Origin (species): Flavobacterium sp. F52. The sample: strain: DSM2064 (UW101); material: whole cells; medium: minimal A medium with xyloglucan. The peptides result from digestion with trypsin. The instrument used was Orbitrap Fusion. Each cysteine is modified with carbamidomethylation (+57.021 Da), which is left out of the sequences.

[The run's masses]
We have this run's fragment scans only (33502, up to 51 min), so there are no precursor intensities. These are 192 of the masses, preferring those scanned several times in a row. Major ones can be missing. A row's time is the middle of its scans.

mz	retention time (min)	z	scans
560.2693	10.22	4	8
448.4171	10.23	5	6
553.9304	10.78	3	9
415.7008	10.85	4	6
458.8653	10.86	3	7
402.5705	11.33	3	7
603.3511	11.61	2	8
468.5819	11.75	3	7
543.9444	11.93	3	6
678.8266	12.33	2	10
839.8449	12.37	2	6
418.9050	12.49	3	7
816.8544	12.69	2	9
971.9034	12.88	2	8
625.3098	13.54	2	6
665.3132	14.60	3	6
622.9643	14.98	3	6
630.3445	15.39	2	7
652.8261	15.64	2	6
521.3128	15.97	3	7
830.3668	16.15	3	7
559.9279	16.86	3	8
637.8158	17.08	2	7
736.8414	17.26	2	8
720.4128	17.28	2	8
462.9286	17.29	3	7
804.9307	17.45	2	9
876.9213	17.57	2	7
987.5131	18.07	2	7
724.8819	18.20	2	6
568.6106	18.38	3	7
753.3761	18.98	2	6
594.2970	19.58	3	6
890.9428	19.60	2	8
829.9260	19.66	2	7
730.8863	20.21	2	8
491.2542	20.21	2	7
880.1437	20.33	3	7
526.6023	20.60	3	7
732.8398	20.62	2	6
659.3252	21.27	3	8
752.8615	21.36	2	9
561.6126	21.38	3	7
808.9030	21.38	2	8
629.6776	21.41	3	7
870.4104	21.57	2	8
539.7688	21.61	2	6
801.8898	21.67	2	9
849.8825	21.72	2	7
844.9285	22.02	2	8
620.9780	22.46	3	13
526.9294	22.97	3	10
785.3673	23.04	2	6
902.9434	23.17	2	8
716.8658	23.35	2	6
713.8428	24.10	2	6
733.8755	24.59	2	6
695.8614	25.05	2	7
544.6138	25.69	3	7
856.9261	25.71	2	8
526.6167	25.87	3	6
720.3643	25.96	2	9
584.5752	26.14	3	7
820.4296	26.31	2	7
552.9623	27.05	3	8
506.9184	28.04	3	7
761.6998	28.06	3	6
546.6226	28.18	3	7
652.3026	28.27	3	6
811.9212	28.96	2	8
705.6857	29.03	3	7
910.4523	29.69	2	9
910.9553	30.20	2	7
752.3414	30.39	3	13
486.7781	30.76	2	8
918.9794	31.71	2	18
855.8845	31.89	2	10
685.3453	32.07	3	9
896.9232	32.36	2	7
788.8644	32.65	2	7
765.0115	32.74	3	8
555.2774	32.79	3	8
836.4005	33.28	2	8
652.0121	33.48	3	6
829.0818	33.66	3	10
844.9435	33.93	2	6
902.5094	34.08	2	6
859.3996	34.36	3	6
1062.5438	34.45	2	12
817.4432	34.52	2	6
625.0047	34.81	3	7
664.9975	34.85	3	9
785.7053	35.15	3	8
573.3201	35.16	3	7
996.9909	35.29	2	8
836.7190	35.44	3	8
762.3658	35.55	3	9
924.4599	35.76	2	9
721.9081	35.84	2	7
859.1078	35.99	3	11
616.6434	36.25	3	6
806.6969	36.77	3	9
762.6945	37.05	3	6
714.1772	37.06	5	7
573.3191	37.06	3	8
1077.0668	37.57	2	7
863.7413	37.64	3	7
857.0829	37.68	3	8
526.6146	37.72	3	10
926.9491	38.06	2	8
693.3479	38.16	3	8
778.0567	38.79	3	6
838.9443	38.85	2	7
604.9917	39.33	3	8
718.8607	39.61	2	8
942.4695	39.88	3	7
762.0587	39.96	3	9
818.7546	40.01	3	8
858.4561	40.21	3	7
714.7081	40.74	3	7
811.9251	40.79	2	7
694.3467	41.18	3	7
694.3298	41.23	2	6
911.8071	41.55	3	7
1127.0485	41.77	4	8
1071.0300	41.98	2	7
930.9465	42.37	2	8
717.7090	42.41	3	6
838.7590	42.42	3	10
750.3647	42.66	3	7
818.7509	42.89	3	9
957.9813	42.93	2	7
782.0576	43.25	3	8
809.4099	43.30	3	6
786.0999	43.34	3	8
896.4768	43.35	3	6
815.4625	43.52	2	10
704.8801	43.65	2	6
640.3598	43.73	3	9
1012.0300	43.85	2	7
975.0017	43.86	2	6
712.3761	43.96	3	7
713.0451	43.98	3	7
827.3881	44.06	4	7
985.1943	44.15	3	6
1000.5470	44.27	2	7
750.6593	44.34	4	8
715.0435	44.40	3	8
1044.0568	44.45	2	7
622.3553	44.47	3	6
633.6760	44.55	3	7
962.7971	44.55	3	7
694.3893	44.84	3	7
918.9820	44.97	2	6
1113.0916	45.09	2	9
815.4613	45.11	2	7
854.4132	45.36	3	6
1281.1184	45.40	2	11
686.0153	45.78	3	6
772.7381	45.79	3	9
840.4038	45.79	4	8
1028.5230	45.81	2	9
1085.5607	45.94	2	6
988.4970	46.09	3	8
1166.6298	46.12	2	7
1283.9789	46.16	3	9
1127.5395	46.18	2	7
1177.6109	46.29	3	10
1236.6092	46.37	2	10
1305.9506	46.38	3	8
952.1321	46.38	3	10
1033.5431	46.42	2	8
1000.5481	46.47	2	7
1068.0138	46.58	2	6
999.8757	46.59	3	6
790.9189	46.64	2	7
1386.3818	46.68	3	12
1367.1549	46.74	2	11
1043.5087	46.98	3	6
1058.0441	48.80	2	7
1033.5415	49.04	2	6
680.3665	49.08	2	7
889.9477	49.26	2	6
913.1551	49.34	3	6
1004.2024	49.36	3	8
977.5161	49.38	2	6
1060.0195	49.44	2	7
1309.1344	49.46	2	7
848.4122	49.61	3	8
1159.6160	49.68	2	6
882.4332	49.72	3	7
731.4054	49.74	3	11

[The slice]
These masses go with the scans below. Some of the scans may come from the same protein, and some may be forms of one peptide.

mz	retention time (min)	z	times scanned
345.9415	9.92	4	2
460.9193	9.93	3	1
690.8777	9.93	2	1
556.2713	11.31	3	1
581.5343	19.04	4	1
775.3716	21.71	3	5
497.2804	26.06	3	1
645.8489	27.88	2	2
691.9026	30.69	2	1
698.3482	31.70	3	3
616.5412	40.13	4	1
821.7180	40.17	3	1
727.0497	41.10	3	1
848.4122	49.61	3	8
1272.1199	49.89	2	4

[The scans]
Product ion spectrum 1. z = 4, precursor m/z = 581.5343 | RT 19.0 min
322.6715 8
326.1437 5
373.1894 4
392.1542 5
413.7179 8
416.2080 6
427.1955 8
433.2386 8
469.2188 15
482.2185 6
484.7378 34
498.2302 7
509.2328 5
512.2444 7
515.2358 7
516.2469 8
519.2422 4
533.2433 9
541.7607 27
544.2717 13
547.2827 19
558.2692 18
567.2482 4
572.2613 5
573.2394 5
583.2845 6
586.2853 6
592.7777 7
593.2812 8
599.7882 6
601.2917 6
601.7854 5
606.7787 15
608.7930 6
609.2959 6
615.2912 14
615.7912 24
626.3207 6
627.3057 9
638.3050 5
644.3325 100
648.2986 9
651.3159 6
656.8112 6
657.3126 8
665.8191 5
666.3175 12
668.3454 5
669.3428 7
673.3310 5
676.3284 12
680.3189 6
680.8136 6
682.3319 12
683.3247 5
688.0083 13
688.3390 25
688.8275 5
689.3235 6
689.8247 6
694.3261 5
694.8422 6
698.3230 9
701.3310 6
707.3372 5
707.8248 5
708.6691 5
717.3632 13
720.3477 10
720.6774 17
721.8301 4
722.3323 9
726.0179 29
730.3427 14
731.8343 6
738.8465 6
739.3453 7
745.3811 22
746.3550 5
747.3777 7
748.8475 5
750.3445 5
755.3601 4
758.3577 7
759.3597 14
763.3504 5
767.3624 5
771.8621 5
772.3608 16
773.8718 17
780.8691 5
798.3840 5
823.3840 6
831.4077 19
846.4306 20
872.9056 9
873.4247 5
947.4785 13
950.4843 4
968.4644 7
Ion assignments:
- 644.3325: y6
- 726.0179: y20³⁺
- 688.3390: y19³⁺ 13C
- 745.3811: y7
- 846.4306: y8
- 547.2827: y5
- 558.2692: b10²⁺
- 606.7787: b11-NH3²⁺
- 615.2912: b11²⁺
- 730.3427: b13-H2O²⁺
- 947.4785: y9
- 688.0083: y19³⁺
- 698.3230: b7-H2O
- 627.3057: y6-NH3
- 433.2386: y4
- 427.1955: TPNN internal
- 322.6715: y6²⁺
- 515.2358: b5-NH3
- 739.3453: b13²⁺
- 498.2302: PNNTA internal
- 689.8247: b12²⁺ 13C2
- 626.3207: y6-H2O
- 689.3235: b12²⁺ 13C
- 416.2080: y4-NH3
- 680.3189: b12-NH3²⁺
- 746.3550: y13-NH3²⁺
- 688.8275: b12²⁺
- 326.1437: PNN internal
- 673.3310: y12²⁺
- 798.3840: b8-NH3
- 780.8691: b14-H2O²⁺
- 373.1894: y7²⁺
Best hit: FNGGRPSVYHNFTTTPNNTAK
Match probability: 99%

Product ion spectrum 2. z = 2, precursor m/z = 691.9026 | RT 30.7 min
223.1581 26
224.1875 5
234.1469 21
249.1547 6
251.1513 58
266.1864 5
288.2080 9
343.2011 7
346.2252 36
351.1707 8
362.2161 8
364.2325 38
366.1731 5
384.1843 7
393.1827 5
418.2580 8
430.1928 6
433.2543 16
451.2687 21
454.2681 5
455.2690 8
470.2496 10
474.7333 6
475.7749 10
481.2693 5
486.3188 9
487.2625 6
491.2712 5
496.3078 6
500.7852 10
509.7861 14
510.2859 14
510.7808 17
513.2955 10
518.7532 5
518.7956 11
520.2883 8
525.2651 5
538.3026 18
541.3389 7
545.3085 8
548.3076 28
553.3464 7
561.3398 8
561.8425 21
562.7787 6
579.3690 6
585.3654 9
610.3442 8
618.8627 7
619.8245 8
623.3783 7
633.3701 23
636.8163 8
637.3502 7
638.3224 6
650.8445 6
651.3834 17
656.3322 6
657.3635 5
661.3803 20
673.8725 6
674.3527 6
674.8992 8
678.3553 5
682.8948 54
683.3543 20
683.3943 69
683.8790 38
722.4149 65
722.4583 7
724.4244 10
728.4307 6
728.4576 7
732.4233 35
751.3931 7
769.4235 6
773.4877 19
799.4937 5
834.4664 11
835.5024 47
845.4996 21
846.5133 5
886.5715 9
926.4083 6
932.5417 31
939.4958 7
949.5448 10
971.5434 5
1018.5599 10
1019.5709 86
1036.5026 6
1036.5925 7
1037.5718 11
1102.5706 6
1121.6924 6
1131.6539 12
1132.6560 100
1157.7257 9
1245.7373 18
Ion assignments:
- 1132.6560: y11
- 1019.5709: y10
- 683.3943: parent-NH3²⁺
- 722.4149: b7
- 251.1513: b2
- 682.8948: parent-H2O²⁺
- 835.5024: b8
- 364.2325: b3
- 346.2252: b3-H2O
- 732.4233: y7
- 932.5417: y9
- 548.3076: y5
- 223.1581: a2
- 633.3701: b6-H2O
- 845.4996: y8
- 234.1469: y2
- 451.2687: b4
- 661.3803: y6
- 1245.7373: y12
- 538.3026: b5
- 651.3834: b6
- 433.2543: b4-H2O
- 510.2859: y10²⁺
- 509.7861: b10-H2O²⁺
- 1131.6539: b11-H2O
- 518.7956: b10²⁺
- 949.5448: b9
- 1018.5599: b10-H2O
- 610.3442: b12-NH3²⁺
- 520.2883: b5-H2O
- 418.2580: b8²⁺
- 1036.5925: b10
- 623.3783: y12²⁺
- 618.8627: b12²⁺
Best hit: HLLSSIALNSISK
Match probability: 99%

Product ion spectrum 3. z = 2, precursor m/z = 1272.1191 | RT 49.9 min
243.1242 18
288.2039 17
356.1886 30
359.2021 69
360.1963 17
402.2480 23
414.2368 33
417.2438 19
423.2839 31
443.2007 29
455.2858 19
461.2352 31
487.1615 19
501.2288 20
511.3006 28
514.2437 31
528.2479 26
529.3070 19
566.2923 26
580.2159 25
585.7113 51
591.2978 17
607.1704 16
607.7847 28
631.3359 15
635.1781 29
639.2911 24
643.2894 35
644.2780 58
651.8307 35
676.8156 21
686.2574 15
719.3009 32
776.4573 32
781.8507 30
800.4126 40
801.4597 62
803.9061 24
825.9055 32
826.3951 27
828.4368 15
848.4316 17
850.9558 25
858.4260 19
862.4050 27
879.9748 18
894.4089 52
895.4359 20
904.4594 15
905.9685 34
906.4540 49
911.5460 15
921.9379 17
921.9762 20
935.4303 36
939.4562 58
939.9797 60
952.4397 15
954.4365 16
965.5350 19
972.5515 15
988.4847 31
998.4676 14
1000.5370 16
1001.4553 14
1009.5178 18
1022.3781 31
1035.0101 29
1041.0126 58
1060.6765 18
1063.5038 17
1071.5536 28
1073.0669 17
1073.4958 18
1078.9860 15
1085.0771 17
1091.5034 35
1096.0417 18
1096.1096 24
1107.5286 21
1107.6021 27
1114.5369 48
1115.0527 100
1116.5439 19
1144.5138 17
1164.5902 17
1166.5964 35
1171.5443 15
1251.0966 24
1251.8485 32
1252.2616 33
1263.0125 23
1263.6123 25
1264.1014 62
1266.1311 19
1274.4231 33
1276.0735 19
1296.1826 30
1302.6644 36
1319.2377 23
Ion assignments:
- 801.4597: y7
- 1041.0126: y19²⁺
- 1114.5369: y20²⁺
- 1263.6123: parent-NH3²⁺
- 402.2480: y3
- 288.2039: y2
- 1164.5902: y10
Best hit: TVDFGFNLGAGYHFTDNVSVNLR
Match probability: 90%

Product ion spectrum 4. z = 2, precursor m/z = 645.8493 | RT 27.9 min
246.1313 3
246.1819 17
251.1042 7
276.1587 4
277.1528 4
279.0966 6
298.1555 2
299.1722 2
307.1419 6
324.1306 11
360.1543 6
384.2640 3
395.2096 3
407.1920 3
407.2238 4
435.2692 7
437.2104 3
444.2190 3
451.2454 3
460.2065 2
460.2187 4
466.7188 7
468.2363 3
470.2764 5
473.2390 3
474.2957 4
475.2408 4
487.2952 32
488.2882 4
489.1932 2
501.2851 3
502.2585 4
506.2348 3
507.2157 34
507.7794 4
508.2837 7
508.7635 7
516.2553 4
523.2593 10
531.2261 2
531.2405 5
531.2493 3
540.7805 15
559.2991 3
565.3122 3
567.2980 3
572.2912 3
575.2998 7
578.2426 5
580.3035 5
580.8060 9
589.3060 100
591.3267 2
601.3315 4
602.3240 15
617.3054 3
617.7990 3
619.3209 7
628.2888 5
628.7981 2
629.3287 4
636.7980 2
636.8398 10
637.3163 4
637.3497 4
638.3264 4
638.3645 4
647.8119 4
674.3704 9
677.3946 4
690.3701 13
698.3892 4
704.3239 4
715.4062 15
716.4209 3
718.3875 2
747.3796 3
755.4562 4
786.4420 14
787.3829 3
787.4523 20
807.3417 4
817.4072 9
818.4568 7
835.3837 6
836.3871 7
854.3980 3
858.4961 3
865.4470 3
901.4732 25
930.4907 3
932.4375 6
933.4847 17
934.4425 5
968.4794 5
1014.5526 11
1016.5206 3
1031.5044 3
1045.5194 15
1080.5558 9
Ion assignments:
- 589.3060: y10²⁺
- 246.1819: y2
- 933.4847: y8
- 1045.5194: b9
- 540.7805: y9²⁺
- 690.3701: y6
- 523.2593: b9²⁺
- 636.8398: parent-H2O²⁺
- 1080.5558: y9
- 817.4072: b7
- 818.4568: y7
- 360.1543: PFD internal
- 580.3035: y10-H2O²⁺
- 601.3315: b5
- 704.3239: PFDKTD internal
- 474.2957: y4
- 473.2390: b4
- 572.2912: y5-NH3
- 930.4907: b8
Best hit: LPFDKTDLDVK
Match probability: 99%
Further peaks fit a co-eluting peptide: DYIDALDPSKR, 2+, precursor 646.83. Ions: b2 279.0966, y4 487.2952, b5 578.2426, y5 602.3240, y6 715.4062, y7 786.4420, y8 901.4732, y9 1014.5526

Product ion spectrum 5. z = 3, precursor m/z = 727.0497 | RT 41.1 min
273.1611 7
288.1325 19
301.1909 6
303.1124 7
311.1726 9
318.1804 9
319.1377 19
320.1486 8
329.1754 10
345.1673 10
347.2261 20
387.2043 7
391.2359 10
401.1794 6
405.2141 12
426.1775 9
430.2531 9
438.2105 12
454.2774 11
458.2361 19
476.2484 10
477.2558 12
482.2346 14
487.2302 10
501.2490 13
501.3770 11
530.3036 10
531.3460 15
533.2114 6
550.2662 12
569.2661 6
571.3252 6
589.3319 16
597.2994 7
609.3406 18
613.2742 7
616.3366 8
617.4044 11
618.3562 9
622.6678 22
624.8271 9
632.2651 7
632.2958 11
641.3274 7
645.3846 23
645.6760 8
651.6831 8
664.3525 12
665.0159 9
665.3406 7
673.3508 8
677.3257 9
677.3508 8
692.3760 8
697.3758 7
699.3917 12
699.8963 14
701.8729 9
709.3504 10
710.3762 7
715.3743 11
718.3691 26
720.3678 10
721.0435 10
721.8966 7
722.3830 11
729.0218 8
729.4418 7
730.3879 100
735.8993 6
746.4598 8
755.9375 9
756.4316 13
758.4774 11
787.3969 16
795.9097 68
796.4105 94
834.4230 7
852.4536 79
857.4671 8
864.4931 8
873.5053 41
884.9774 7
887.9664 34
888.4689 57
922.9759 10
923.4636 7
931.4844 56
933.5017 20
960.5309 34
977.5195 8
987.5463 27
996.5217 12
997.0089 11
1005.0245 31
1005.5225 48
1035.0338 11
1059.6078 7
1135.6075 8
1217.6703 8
Ion assignments:
- 730.3879: y14²⁺
- 796.4105: y15²⁺ 13C
- 852.4536: y16²⁺
- 795.9097: y15²⁺
- 888.4689: y17²⁺ 13C
- 931.4844: y18²⁺
- 1005.5225: y19²⁺ 13C
- 873.5053: y7
- 960.5309: y8
- 887.9664: y17²⁺
- 1005.0245: y19²⁺
- 458.2361: b5-H2O
- 609.3406: y11²⁺
- 589.3319: b6
- 787.3969: y15-NH3²⁺
- 996.5217: y19-NH3²⁺
- 405.2141: b4
- 501.3770: y4
- 922.9759: y18-NH3²⁺
- 720.3678: b7
- 476.2484: b5
- 530.3036: y9²⁺
- 721.0435: parent-H2O³⁺
- 318.1804: b3
- 701.8729: y13²⁺
- 1217.6703: y11
- 692.3760: a7
- 387.2043: b4-H2O
- 1059.6078: y9
- 303.1124: MGN internal
- 571.3252: b6-H2O
Best hit: GIFSALMGNAGTVSQEDLLKK
Match probability: 99%
Further peaks fit a co-eluting peptide: FGNFNDLNAILSK, 2+, precursor 726.88. Ions: b3 319.1377, y3 347.2261, y5 531.3460, y7 758.4774, y9 987.5463

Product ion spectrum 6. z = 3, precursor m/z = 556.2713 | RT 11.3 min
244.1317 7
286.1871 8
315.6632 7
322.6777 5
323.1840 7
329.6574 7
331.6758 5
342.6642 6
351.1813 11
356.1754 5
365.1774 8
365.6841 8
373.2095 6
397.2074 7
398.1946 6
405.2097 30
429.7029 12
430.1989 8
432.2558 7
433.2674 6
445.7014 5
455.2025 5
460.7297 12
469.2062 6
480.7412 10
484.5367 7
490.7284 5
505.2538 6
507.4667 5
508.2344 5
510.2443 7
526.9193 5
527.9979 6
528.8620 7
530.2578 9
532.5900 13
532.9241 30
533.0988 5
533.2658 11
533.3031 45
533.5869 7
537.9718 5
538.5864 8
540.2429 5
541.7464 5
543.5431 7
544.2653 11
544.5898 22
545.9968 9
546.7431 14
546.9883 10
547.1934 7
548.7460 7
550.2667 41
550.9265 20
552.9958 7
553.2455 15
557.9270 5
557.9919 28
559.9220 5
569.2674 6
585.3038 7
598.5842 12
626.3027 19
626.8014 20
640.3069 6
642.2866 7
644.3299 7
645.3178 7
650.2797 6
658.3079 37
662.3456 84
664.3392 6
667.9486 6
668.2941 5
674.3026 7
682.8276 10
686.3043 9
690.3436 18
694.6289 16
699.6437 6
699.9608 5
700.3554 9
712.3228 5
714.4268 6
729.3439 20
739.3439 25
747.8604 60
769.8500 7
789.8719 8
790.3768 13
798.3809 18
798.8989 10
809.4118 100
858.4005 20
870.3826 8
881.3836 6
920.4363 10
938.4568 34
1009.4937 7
Ion assignments:
- 809.4118: y6
- 662.3456: y5
- 747.8604: y12²⁺
- 533.3031: y4
- 550.2667: parent-H2O³⁺
- 658.3079: b6
- 938.4568: y7
- 405.2097: y6²⁺
- 739.3439: y12-NH3²⁺
- 626.8014: y10²⁺ 13C
- 858.4005: b8
- 729.3439: b7
- 626.3027: y10²⁺
- 690.3436: y11²⁺
- 798.3809: y13²⁺
- 532.5900: y13³⁺
- 790.3768: y13-NH3²⁺ 13C
- 460.7297: y7-H2O²⁺
- 429.7029: b8²⁺
- 920.4363: y7-H2O
- 530.2578: b5
- 789.8719: y13-NH3²⁺
- 365.1774: b7²⁺
- 286.1871: y2-NH3
- 329.6574: b6²⁺
- 1009.4937: y8
- 645.3178: y5-NH3
- 432.2558: y3
- 644.3299: y5-H2O
- 505.2538: y8²⁺
- 640.3069: b6-H2O
- 712.3228: b7-NH3
- 322.6777: y5-H2O²⁺
- 331.6758: y5²⁺
- 356.1754: b7-H2O²⁺
Best hit: ATDKNQAEFETERK
Match probability: 99%

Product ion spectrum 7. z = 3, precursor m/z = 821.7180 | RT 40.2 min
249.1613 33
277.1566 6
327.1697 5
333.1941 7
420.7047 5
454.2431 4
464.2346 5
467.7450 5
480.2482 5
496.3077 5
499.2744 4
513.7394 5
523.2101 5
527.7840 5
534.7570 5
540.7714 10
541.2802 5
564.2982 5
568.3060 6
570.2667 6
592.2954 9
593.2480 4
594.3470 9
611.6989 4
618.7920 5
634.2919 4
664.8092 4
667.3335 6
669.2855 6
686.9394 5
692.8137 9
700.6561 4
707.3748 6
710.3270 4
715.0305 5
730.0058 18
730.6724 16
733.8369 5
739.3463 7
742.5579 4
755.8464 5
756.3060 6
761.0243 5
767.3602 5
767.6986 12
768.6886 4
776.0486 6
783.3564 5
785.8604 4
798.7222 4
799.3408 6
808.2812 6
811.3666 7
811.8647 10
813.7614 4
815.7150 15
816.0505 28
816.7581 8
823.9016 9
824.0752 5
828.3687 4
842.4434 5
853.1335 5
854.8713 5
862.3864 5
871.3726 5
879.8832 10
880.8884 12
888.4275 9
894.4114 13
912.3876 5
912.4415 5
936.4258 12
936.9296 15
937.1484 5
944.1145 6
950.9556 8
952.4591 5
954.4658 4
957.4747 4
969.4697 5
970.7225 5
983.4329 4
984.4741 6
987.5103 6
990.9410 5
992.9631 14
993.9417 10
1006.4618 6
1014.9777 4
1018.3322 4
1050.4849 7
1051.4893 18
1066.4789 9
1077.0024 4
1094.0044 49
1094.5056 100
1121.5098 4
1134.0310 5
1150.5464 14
Ion assignments:
- 1094.5056: y17²⁺ 13C
- 1094.0044: y17²⁺
- 249.1613: a2
- 816.0505: parent-NH3³⁺
- 936.9296: y14²⁺ 13C
- 815.7150: parent-H2O³⁺
- 1150.5464: y18²⁺
- 992.9631: y15²⁺
- 767.6986: y18³⁺ 13C
- 936.4258: y14²⁺
- 879.8832: y13²⁺
- 811.8647: y12²⁺ 13C
- 540.7714: b9²⁺
- 592.2954: b5
- 811.3666: y12²⁺
- 333.1941: y2
- 1050.4849: y16²⁺
- 277.1566: b2
- 984.4741: y15-NH3²⁺
- 767.3602: y18³⁺
- 842.4434: b7
- 871.3726: y13-NH3²⁺
- 983.4329: b16-H2O²⁺
- 700.6561: y16³⁺
Best hit: YLSDILHTHMDYDEHLFWK
Match probability: 99%

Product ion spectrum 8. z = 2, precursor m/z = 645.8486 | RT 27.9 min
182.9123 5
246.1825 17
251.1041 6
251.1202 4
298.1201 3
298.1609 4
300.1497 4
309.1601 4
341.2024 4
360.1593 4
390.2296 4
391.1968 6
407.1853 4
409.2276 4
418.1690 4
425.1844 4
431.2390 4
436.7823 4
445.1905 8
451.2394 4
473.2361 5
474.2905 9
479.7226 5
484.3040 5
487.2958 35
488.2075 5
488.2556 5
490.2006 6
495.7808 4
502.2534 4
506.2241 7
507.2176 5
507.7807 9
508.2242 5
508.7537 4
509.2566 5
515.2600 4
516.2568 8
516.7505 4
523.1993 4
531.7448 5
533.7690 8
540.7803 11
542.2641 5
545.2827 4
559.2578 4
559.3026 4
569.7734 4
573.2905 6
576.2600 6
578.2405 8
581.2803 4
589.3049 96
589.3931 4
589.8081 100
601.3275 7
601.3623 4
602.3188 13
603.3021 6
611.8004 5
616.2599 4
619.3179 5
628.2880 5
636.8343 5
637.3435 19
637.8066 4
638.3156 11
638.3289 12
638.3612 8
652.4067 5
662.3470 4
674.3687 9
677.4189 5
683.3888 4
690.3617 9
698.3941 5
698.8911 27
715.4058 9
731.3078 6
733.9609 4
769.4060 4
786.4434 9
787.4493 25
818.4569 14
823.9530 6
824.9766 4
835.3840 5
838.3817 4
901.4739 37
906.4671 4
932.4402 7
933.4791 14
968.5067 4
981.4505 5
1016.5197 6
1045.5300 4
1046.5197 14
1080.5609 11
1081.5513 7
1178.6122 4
Same precursor as scan 4 and at about the same time. Recurring here: that scan's y2, y4, y6, y7, y8, y9, y9²⁺ and y10²⁺.
Ion assignments:
- 589.8081: y10²⁺ 13C
- 589.3049: y10²⁺
- 637.3435: parent-NH3²⁺
- 246.1825: y2
- 933.4791: y8
- 818.4569: y7
- 1080.5609: y9
- 540.7803: y9²⁺
- 474.2905: y4
- 690.3617: y6
- 445.1905: TDLD internal
- 601.3275: b5
- 391.1968: FDK internal
- 473.2361: b4
- 636.8343: parent-H2O²⁺
- 1045.5300: b9
Best hit: LPFDKTDLDVK
Match probability: 98%
Further peaks fit a co-eluting peptide: DYIDALDPSKR, 2+, precursor 646.83. Ions: y4 487.2958, b5 578.2405, y5 602.3188, y6 715.4058, y7 786.4434, y8 901.4739

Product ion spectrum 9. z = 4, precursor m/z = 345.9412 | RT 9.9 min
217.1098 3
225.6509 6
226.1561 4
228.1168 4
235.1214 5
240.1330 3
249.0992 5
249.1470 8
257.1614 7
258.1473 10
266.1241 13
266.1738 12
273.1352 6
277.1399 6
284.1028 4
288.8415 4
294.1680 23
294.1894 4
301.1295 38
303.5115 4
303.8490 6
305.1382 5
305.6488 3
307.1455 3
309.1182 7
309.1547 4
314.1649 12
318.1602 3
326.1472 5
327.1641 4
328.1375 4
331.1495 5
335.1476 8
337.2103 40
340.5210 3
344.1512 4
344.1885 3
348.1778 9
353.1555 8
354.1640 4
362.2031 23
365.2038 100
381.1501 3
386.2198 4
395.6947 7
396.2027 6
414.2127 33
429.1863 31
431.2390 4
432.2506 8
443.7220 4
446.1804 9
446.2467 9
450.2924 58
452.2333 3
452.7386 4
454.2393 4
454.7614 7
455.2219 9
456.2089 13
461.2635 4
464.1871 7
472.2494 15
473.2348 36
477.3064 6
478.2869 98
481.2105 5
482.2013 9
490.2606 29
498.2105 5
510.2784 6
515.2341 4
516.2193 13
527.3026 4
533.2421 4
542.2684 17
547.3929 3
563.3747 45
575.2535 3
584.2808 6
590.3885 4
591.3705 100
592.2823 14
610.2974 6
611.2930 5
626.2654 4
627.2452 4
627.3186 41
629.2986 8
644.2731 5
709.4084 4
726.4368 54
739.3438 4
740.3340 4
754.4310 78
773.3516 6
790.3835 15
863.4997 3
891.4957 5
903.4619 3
Ion assignments:
- 591.3705: b5
- 365.2038: b3
- 478.2869: b4
- 754.4310: b6
- 450.2924: a4
- 726.4368: a6
- 563.3747: a5
- 627.3186: y5
- 337.2103: a3
- 301.1295: YH internal
- 473.2348: y4-NH3
- 414.2127: LYH internal
- 429.1863: YHQ internal
- 490.2606: y4
- 362.2031: y3
- 294.1680: b2
- 542.2684: LYHQ internal
- 472.2494: y4-H2O
- 790.3835: y6
- 266.1241: HQ internal
- 516.2193: YHQS internal
- 314.1649: y5²⁺
- 266.1738: a2
- 258.1473: y2-NH3
- 446.2467: b7²⁺
- 348.1778: b3-NH3
- 335.1476: HQS-H2O internal
- 353.1555: HQS internal
- 395.6947: y6²⁺
- 257.1614: y2-H2O
- 610.2974: y5-NH3
- 510.2784: b8²⁺
- 277.1399: b2-NH3
- 773.3516: y6-NH3
- 273.1352: YH-CO internal
- 891.4957: b7
- 481.2105: HQSQ internal
- 443.7220: y7-NH3²⁺
- 461.2635: b4-NH3
- 340.5210: b8³⁺
- 305.6488: y5-NH3²⁺
- 452.2333: y7²⁺
- 903.4619: y7
- 344.1885: y3-H2O
- 863.4997: a7
Best hit: RHAILYHQSQK
Match probability: 99%

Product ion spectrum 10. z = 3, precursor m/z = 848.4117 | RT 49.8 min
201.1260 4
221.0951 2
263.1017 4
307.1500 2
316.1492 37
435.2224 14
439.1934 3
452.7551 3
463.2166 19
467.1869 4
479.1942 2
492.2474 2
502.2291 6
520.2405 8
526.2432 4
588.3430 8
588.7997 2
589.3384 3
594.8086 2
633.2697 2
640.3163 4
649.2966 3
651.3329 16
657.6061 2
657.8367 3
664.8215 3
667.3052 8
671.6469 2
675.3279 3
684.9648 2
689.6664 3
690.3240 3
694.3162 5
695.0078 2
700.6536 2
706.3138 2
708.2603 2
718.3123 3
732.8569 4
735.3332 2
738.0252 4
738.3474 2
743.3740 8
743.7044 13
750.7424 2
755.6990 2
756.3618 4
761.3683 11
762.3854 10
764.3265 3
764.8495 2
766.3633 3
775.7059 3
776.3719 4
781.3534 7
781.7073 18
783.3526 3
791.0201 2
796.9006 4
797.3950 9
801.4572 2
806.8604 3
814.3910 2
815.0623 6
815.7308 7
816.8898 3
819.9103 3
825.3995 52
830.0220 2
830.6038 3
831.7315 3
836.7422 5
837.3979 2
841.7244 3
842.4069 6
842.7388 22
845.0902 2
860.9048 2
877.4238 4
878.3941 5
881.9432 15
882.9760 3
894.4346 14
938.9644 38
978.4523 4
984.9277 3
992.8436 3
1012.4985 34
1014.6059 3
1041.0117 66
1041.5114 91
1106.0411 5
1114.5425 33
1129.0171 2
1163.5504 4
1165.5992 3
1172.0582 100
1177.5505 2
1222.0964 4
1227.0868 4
The same neutral mass as scan 3, in a different charge state and at about the same time. Shared peaks include that scan's y7, y19²⁺ and y20²⁺.
Ion assignments:
- 1172.0582: y21²⁺
- 1041.5114: y19²⁺ 13C
- 1041.0117: y19²⁺
- 825.3995: y15²⁺
- 938.9644: y17²⁺
- 316.1492: b3
- 1012.4985: y18²⁺
- 1114.5425: y20²⁺
- 842.7388: parent-NH3³⁺
- 463.2166: b4
- 781.7073: y21³⁺
- 651.3329: y11²⁺
- 881.9432: y16²⁺
- 894.4346: b8
- 435.2224: a4
- 761.3683: y13²⁺
- 588.3430: y5
- 520.2405: b5
- 667.3052: b6
- 781.3534: b7
- 842.4069: parent-H2O³⁺
- 502.2291: b5-H2O
- 1106.0411: y20-NH3²⁺
- 201.1260: b2
- 978.4523: b18²⁺
- 732.8569: y12²⁺
- 263.1017: DF internal
- 1163.5504: y21-NH3²⁺
- 796.9006: y14²⁺
- 690.3240: b13²⁺
- 764.3265: b7-NH3
- 649.2966: b6-H2O
- 816.8898: y15-NH3²⁺
- 814.3910: b15²⁺
- 492.2474: a5
- 801.4572: y7
Best hit: TVDFGFNLGAGYHFTDNVSVNLR
Match probability: 99%

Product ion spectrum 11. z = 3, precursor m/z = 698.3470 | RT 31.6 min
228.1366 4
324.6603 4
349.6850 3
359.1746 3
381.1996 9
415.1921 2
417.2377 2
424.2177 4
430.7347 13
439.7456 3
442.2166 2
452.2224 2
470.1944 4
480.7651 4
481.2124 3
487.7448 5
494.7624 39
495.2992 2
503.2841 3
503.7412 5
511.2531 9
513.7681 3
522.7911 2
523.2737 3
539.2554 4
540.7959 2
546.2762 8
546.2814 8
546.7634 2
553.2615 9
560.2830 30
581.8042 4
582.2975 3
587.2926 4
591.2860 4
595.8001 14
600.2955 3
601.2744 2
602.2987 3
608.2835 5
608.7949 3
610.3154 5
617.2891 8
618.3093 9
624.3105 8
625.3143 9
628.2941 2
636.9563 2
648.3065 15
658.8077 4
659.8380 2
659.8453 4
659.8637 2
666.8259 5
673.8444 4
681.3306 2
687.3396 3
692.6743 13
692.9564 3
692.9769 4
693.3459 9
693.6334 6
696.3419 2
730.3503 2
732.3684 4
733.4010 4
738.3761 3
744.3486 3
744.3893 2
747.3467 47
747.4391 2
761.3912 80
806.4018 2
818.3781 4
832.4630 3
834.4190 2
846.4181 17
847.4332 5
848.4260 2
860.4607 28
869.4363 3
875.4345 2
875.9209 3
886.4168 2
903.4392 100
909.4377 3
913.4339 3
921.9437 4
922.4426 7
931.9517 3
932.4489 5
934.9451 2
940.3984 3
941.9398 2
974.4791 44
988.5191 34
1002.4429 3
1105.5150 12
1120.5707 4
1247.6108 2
Ion assignments:
- 903.4392: y8
- 761.3912: b7
- 747.3467: y6
- 974.4791: y9
- 494.7624: b9²⁺
- 988.5191: b9
- 560.2830: b10²⁺
- 860.4607: b8
- 846.4181: y7
- 648.3065: b6
- 595.8001: b11²⁺
- 430.7347: b8²⁺
- 692.6743: parent-NH3³⁺
- 1105.5150: y10
- 618.3093: y5
- 553.2615: y10²⁺
- 511.2531: PNEGI internal
- 381.1996: b7²⁺
- 617.2891: y11²⁺
- 624.3105: b12²⁺
- 922.4426: y17²⁺ 13C
- 487.7448: y9²⁺
- 608.2835: y11-H2O²⁺
- 610.3154: PNEGIV internal
- 666.8259: y12²⁺
- 921.9437: y17²⁺
- 733.4010: a7
- 591.2860: b5
- 587.2926: b11-NH3²⁺
- 324.6603: b6²⁺
- 673.8444: b13²⁺
- 600.2955: y5-H2O
- 909.4377: b17²⁺
- 913.4339: y17-NH3²⁺
- 503.2841: y4
- 359.1746: VQM internal
- 832.4630: a8
- 738.3761: b14²⁺
- 452.2224: y8²⁺
- 601.2744: y5-NH3
- 1247.6108: b12
- 886.4168: y8-NH3
Best hit: LHPNEGIVQMAGVEDNLEK
Match probability: 99%

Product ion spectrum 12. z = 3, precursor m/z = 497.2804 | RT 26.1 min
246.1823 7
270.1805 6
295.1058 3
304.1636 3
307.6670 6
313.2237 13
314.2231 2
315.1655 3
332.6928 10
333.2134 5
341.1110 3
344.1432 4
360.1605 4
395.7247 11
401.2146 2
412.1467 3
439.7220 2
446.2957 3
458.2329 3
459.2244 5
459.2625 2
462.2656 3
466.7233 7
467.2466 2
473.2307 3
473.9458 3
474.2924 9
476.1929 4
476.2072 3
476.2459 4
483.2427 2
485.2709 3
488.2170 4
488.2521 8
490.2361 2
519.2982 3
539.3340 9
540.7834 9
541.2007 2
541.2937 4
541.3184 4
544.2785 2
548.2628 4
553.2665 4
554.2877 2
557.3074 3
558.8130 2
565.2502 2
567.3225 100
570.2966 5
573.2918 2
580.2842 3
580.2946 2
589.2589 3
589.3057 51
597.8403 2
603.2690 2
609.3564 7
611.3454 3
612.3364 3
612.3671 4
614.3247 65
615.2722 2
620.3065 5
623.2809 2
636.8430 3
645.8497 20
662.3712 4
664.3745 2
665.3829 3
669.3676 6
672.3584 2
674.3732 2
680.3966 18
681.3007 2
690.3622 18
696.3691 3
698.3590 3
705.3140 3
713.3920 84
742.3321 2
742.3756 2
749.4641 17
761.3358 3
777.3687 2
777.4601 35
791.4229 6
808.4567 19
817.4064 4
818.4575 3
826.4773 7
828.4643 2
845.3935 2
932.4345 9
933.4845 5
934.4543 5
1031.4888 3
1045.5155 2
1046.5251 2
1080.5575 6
Against scan 4, the neutral mass is about 199.14 Da heavier. The peaks in common include that scan's y2, y4, y6, y7, y8, y9, y9²⁺ and y10²⁺. Shifted by that mass: scan 4's b4 to 672.3584 (b6 here).
Ion assignments:
- 614.3247: b11-NH3²⁺
- 589.3057: y10²⁺
- 645.8497: y11²⁺
- 690.3622: y6
- 313.2237: b3
- 474.2924: y4
- 540.7834: y9²⁺
- 539.3340: b5-H2O
- 488.2521: PFDK internal
- 246.1823: y2
- 1080.5575: y9
- 933.4845: y8
- 344.1432: DLD internal
- 636.8430: y11-H2O²⁺
- 818.4575: y7
- 580.2946: y10-H2O²⁺
- 467.2466: y8²⁺
- 672.3584: b6
- 401.2146: y7-NH3²⁺
Best hit: AKLPFDKTDLDVK
Match probability: 99%

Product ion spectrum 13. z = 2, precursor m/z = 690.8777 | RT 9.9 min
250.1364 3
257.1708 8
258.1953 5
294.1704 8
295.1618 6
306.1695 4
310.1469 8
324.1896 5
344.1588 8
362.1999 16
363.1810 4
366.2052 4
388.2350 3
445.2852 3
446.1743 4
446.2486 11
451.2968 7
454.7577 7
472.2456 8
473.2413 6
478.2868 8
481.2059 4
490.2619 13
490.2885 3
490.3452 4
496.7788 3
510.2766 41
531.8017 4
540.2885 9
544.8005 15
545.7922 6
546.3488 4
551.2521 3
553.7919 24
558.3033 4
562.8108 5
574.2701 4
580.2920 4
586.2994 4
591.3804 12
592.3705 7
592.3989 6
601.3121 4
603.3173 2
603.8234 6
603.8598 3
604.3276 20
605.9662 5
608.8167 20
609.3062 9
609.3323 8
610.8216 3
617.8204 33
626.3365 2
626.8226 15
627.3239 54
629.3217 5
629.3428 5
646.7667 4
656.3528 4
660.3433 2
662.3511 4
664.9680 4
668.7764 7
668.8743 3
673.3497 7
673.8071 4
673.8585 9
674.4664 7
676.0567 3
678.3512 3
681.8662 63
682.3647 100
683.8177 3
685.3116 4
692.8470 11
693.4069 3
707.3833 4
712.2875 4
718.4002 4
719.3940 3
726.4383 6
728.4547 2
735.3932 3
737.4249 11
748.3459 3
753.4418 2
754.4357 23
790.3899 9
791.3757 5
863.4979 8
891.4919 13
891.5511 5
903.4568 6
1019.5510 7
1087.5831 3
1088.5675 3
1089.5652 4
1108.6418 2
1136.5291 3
The same neutral mass as scan 9, at another charge and at about the same time. Recurring here: that scan's b7, b7²⁺, b8²⁺, y3, y4, y5, y6 and y7.
Ion assignments:
- 682.3647: parent-NH3²⁺
- 681.8662: parent-H2O²⁺
- 627.3239: y5
- 510.2766: b8²⁺
- 617.8204: b10²⁺
- 553.7919: b9²⁺
- 754.4357: b6
- 608.8167: b10-H2O²⁺
- 362.1999: y3
- 544.8005: b9-H2O²⁺
- 490.2619: y4
- 891.4919: b7
- 591.3804: b5
- 446.2486: b7²⁺
- 790.3899: y6
- 609.3062: y5-H2O
- 478.2868: b4
- 294.1704: b2
- 863.4979: a7
- 472.2456: y4-H2O
- 1019.5510: b8
- 603.8234: y10-H2O²⁺
- 726.4383: a6
- 903.4568: y7
- 473.2413: y4-NH3
- 1089.5652: b9-NH3
- 1088.5675: b9-H2O
- 1087.5831: y9
Best hit: RHAILYHQSQK
Match probability: 99%

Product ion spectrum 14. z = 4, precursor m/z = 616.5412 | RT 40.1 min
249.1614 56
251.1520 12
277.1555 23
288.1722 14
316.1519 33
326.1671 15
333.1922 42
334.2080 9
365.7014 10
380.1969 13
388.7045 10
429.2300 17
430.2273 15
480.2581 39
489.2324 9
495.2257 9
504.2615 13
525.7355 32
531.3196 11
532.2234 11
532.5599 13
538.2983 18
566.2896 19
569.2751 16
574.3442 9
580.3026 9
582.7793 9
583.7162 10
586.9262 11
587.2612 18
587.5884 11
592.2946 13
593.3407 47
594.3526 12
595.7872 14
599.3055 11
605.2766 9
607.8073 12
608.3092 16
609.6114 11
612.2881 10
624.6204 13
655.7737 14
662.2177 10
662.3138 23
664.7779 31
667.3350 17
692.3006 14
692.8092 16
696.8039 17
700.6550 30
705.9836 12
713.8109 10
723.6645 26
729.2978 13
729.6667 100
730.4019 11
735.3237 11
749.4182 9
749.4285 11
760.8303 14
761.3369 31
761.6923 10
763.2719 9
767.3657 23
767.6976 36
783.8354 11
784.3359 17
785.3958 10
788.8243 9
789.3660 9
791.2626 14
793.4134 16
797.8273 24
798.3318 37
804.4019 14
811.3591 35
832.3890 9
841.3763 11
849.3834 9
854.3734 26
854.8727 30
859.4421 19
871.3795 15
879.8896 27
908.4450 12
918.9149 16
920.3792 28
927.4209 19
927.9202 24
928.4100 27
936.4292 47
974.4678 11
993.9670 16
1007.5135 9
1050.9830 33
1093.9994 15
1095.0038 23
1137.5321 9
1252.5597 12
The same neutral mass as scan 7, at another charge and at about the same time. The peaks in common include that scan's b5, y2, y12²⁺, y13²⁺, y14²⁺, y16³⁺, y17²⁺ and y18³⁺.
Ion assignments:
- 729.6667: y17³⁺
- 249.1614: a2
- 936.4292: y14²⁺
- 593.3407: y4
- 333.1922: y2
- 480.2581: y3
- 767.6976: y18³⁺ 13C
- 811.3591: y12²⁺
- 316.1519: LSD internal
- 700.6550: y16³⁺
- 879.8896: y13²⁺
- 927.9202: y14-NH3²⁺
- 767.3657: y18³⁺
- 662.3138: y15³⁺
- 277.1555: b2
- 859.4421: y6
- 927.4209: y14-H2O²⁺
- 587.2612: y13³⁺ 13C
- 429.2300: LSDI internal
- 569.2751: y8²⁺
- 871.3795: y13-NH3²⁺
- 430.2273: y6²⁺
- 1093.9994: y17²⁺
- 760.8303: y11²⁺
- 692.3006: y10²⁺
- 624.6204: y14³⁺
- 592.2946: b5
- 1252.5597: y9
- 730.4019: y5
- 974.4678: y7
- 586.9262: y13³⁺
- 365.7014: y5²⁺
- 612.2881: parent-NH3⁴⁺
- 1137.5321: y8
Best hit: YLSDILHTHMDYDEHLFWK
Match probability: 99%

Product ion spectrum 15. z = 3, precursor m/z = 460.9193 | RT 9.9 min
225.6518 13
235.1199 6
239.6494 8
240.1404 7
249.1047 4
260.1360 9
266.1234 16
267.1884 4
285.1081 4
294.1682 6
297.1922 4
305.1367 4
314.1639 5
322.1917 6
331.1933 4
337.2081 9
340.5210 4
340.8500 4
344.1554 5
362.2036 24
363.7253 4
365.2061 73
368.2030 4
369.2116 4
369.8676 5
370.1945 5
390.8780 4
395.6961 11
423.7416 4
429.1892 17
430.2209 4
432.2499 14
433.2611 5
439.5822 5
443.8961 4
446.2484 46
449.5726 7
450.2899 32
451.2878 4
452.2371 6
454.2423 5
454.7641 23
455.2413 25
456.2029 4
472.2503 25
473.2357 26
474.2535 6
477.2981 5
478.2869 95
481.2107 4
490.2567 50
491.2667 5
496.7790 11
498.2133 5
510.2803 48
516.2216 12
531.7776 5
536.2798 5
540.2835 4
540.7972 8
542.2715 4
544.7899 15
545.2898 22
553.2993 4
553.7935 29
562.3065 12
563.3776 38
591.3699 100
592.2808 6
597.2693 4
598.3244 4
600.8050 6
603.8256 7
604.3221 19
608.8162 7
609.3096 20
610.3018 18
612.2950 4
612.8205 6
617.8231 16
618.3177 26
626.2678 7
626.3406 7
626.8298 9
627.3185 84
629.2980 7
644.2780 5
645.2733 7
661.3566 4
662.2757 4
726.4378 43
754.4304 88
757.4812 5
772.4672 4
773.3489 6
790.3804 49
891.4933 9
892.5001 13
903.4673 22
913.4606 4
The same neutral mass as scan 9, in a different charge state and at about the same time. The peaks in common include scan 9's y3, y4, y5, y5²⁺, y6, y6²⁺, y7 and y7²⁺.
Ion assignments:
- 591.3699: b5
- 478.2869: b4
- 754.4304: b6
- 627.3185: y5
- 365.2061: b3
- 490.2567: y4
- 790.3804: y6
- 510.2803: b8²⁺
- 446.2484: b7²⁺
- 726.4378: a6
- 563.3776: a5
- 450.2899: a4
- 553.7935: b9²⁺
- 473.2357: y4-NH3
- 472.2503: y4-H2O
- 455.2413: parent-NH3³⁺
- 362.2036: y3
- 903.4673: y7
- 545.2898: b9-NH3²⁺
- 609.3096: y5-H2O
- 604.3221: y10-NH3²⁺
- 610.3018: y5-NH3
- 429.1892: YHQ internal
- 266.1234: HQ internal
- 617.8231: b10²⁺
- 544.7899: b9-H2O²⁺
- 516.2216: YHQS internal
- 395.6961: y6²⁺
- 891.4933: b7
- 337.2081: a3
- 239.6494: b4²⁺
- 603.8256: y10-H2O²⁺
- 608.8162: b10-H2O²⁺
- 294.1682: b2
- 452.2371: y7²⁺
- 612.8205: y10²⁺
- 773.3489: y6-NH3
- 314.1639: y5²⁺
- 344.1554: QSQ internal
- 369.2116: b6-NH3²⁺
- 542.2715: LYHQ internal
- 481.2107: HQSQ internal
Best hit: RHAILYHQSQK
Match probability: 99%

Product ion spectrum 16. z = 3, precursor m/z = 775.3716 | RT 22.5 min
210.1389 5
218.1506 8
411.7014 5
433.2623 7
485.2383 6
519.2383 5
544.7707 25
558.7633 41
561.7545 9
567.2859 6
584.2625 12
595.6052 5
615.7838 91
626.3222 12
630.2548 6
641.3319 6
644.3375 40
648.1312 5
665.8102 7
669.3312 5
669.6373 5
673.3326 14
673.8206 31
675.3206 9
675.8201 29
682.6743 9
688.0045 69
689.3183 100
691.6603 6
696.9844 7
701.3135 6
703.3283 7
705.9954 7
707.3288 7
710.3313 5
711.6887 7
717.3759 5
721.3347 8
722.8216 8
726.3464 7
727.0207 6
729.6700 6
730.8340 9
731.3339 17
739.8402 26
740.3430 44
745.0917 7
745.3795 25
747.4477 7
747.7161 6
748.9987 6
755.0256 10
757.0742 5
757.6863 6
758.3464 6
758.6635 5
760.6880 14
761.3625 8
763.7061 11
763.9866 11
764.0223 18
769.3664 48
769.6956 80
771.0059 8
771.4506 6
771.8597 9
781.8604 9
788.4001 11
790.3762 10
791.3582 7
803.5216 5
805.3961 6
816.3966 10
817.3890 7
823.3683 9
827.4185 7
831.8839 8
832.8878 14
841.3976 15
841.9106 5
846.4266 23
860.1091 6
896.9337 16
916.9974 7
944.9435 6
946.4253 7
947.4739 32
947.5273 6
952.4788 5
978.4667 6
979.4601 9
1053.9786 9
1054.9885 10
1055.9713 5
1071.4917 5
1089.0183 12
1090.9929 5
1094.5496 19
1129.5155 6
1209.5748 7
Compared with scan 1, the neutral mass is about 0.98 Da heavier. Shared peaks include that scan's y6, y7, y8, y9, y12²⁺ and y19³⁺. Shifted by that mass, divided by the ion's charge: scan 1's b10²⁺ to 558.7633, b11²⁺ to 615.7838, b12²⁺ to 689.3183, b13²⁺ to 739.8402, y20³⁺ to 726.3464.
Ion assignments:
- 689.3183: b12²⁺
- 615.7838: b11²⁺
- 769.6956: parent-NH3³⁺
- 688.0045: y19³⁺
- 769.3664: parent-H2O³⁺
- 740.3430: b13²⁺ 13C
- 558.7633: b10²⁺
- 644.3375: y6
- 947.4739: y9
- 739.8402: b13²⁺
- 745.3795: y7
- 846.4266: y8
- 1094.5496: y10
- 731.3339: b13-NH3²⁺
- 673.3326: y12²⁺
- 1089.0183: y20²⁺
- 626.3222: y6-H2O
- 788.4001: a8
- 790.3762: b14²⁺
- 816.3966: b8
- 730.8340: b13-H2O²⁺
- 781.8604: b14-NH3²⁺
- 979.4601: b9
- 1053.9786: b19²⁺
- 831.8839: b15-H2O²⁺
- 218.1506: y2
- 946.4253: b17²⁺
- 726.3464: y20³⁺
Best hit: FN[+0.9840]GGRPSVYHNFTTTPNNTAK
Match probability: 90%

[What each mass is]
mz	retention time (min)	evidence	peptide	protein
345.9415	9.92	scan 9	RHAILYHQSQK	-
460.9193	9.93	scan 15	RHAILYHQSQK	-
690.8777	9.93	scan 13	RHAILYHQSQK	-
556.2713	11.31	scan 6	ATDKNQAEFETERK	-
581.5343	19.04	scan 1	FNGGRPSVYHNFTTTPNNTAK	-
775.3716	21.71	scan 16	FN[+0.9840]GGRPSVYHNFTTTPNNTAK	-
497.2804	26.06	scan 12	AKLPFDKTDLDVK	uxaB
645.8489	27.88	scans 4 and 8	LPFDKTDLDVK	uxaB
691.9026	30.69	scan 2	HLLSSIALNSISK	uxaB
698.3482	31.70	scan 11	LHPNEGIVQMAGVEDNLEK	-
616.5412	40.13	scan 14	YLSDILHTHMDYDEHLFWK	-
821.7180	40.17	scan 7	YLSDILHTHMDYDEHLFWK	-
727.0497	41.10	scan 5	GIFSALMGNAGTVSQEDLLKK	-
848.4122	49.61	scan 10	TVDFGFNLGAGYHFTDNVSVNLR	-
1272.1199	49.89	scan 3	TVDFGFNLGAGYHFTDNVSVNLR	-

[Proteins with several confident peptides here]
- Scans 2, 4, 8 and 12: 3 peptides of Altronate oxidoreductase (uxaB, A0AAC9D216, Flavobacterium anhuiense). These scans cover residues 257-269 and 354-366 of its 482 residues.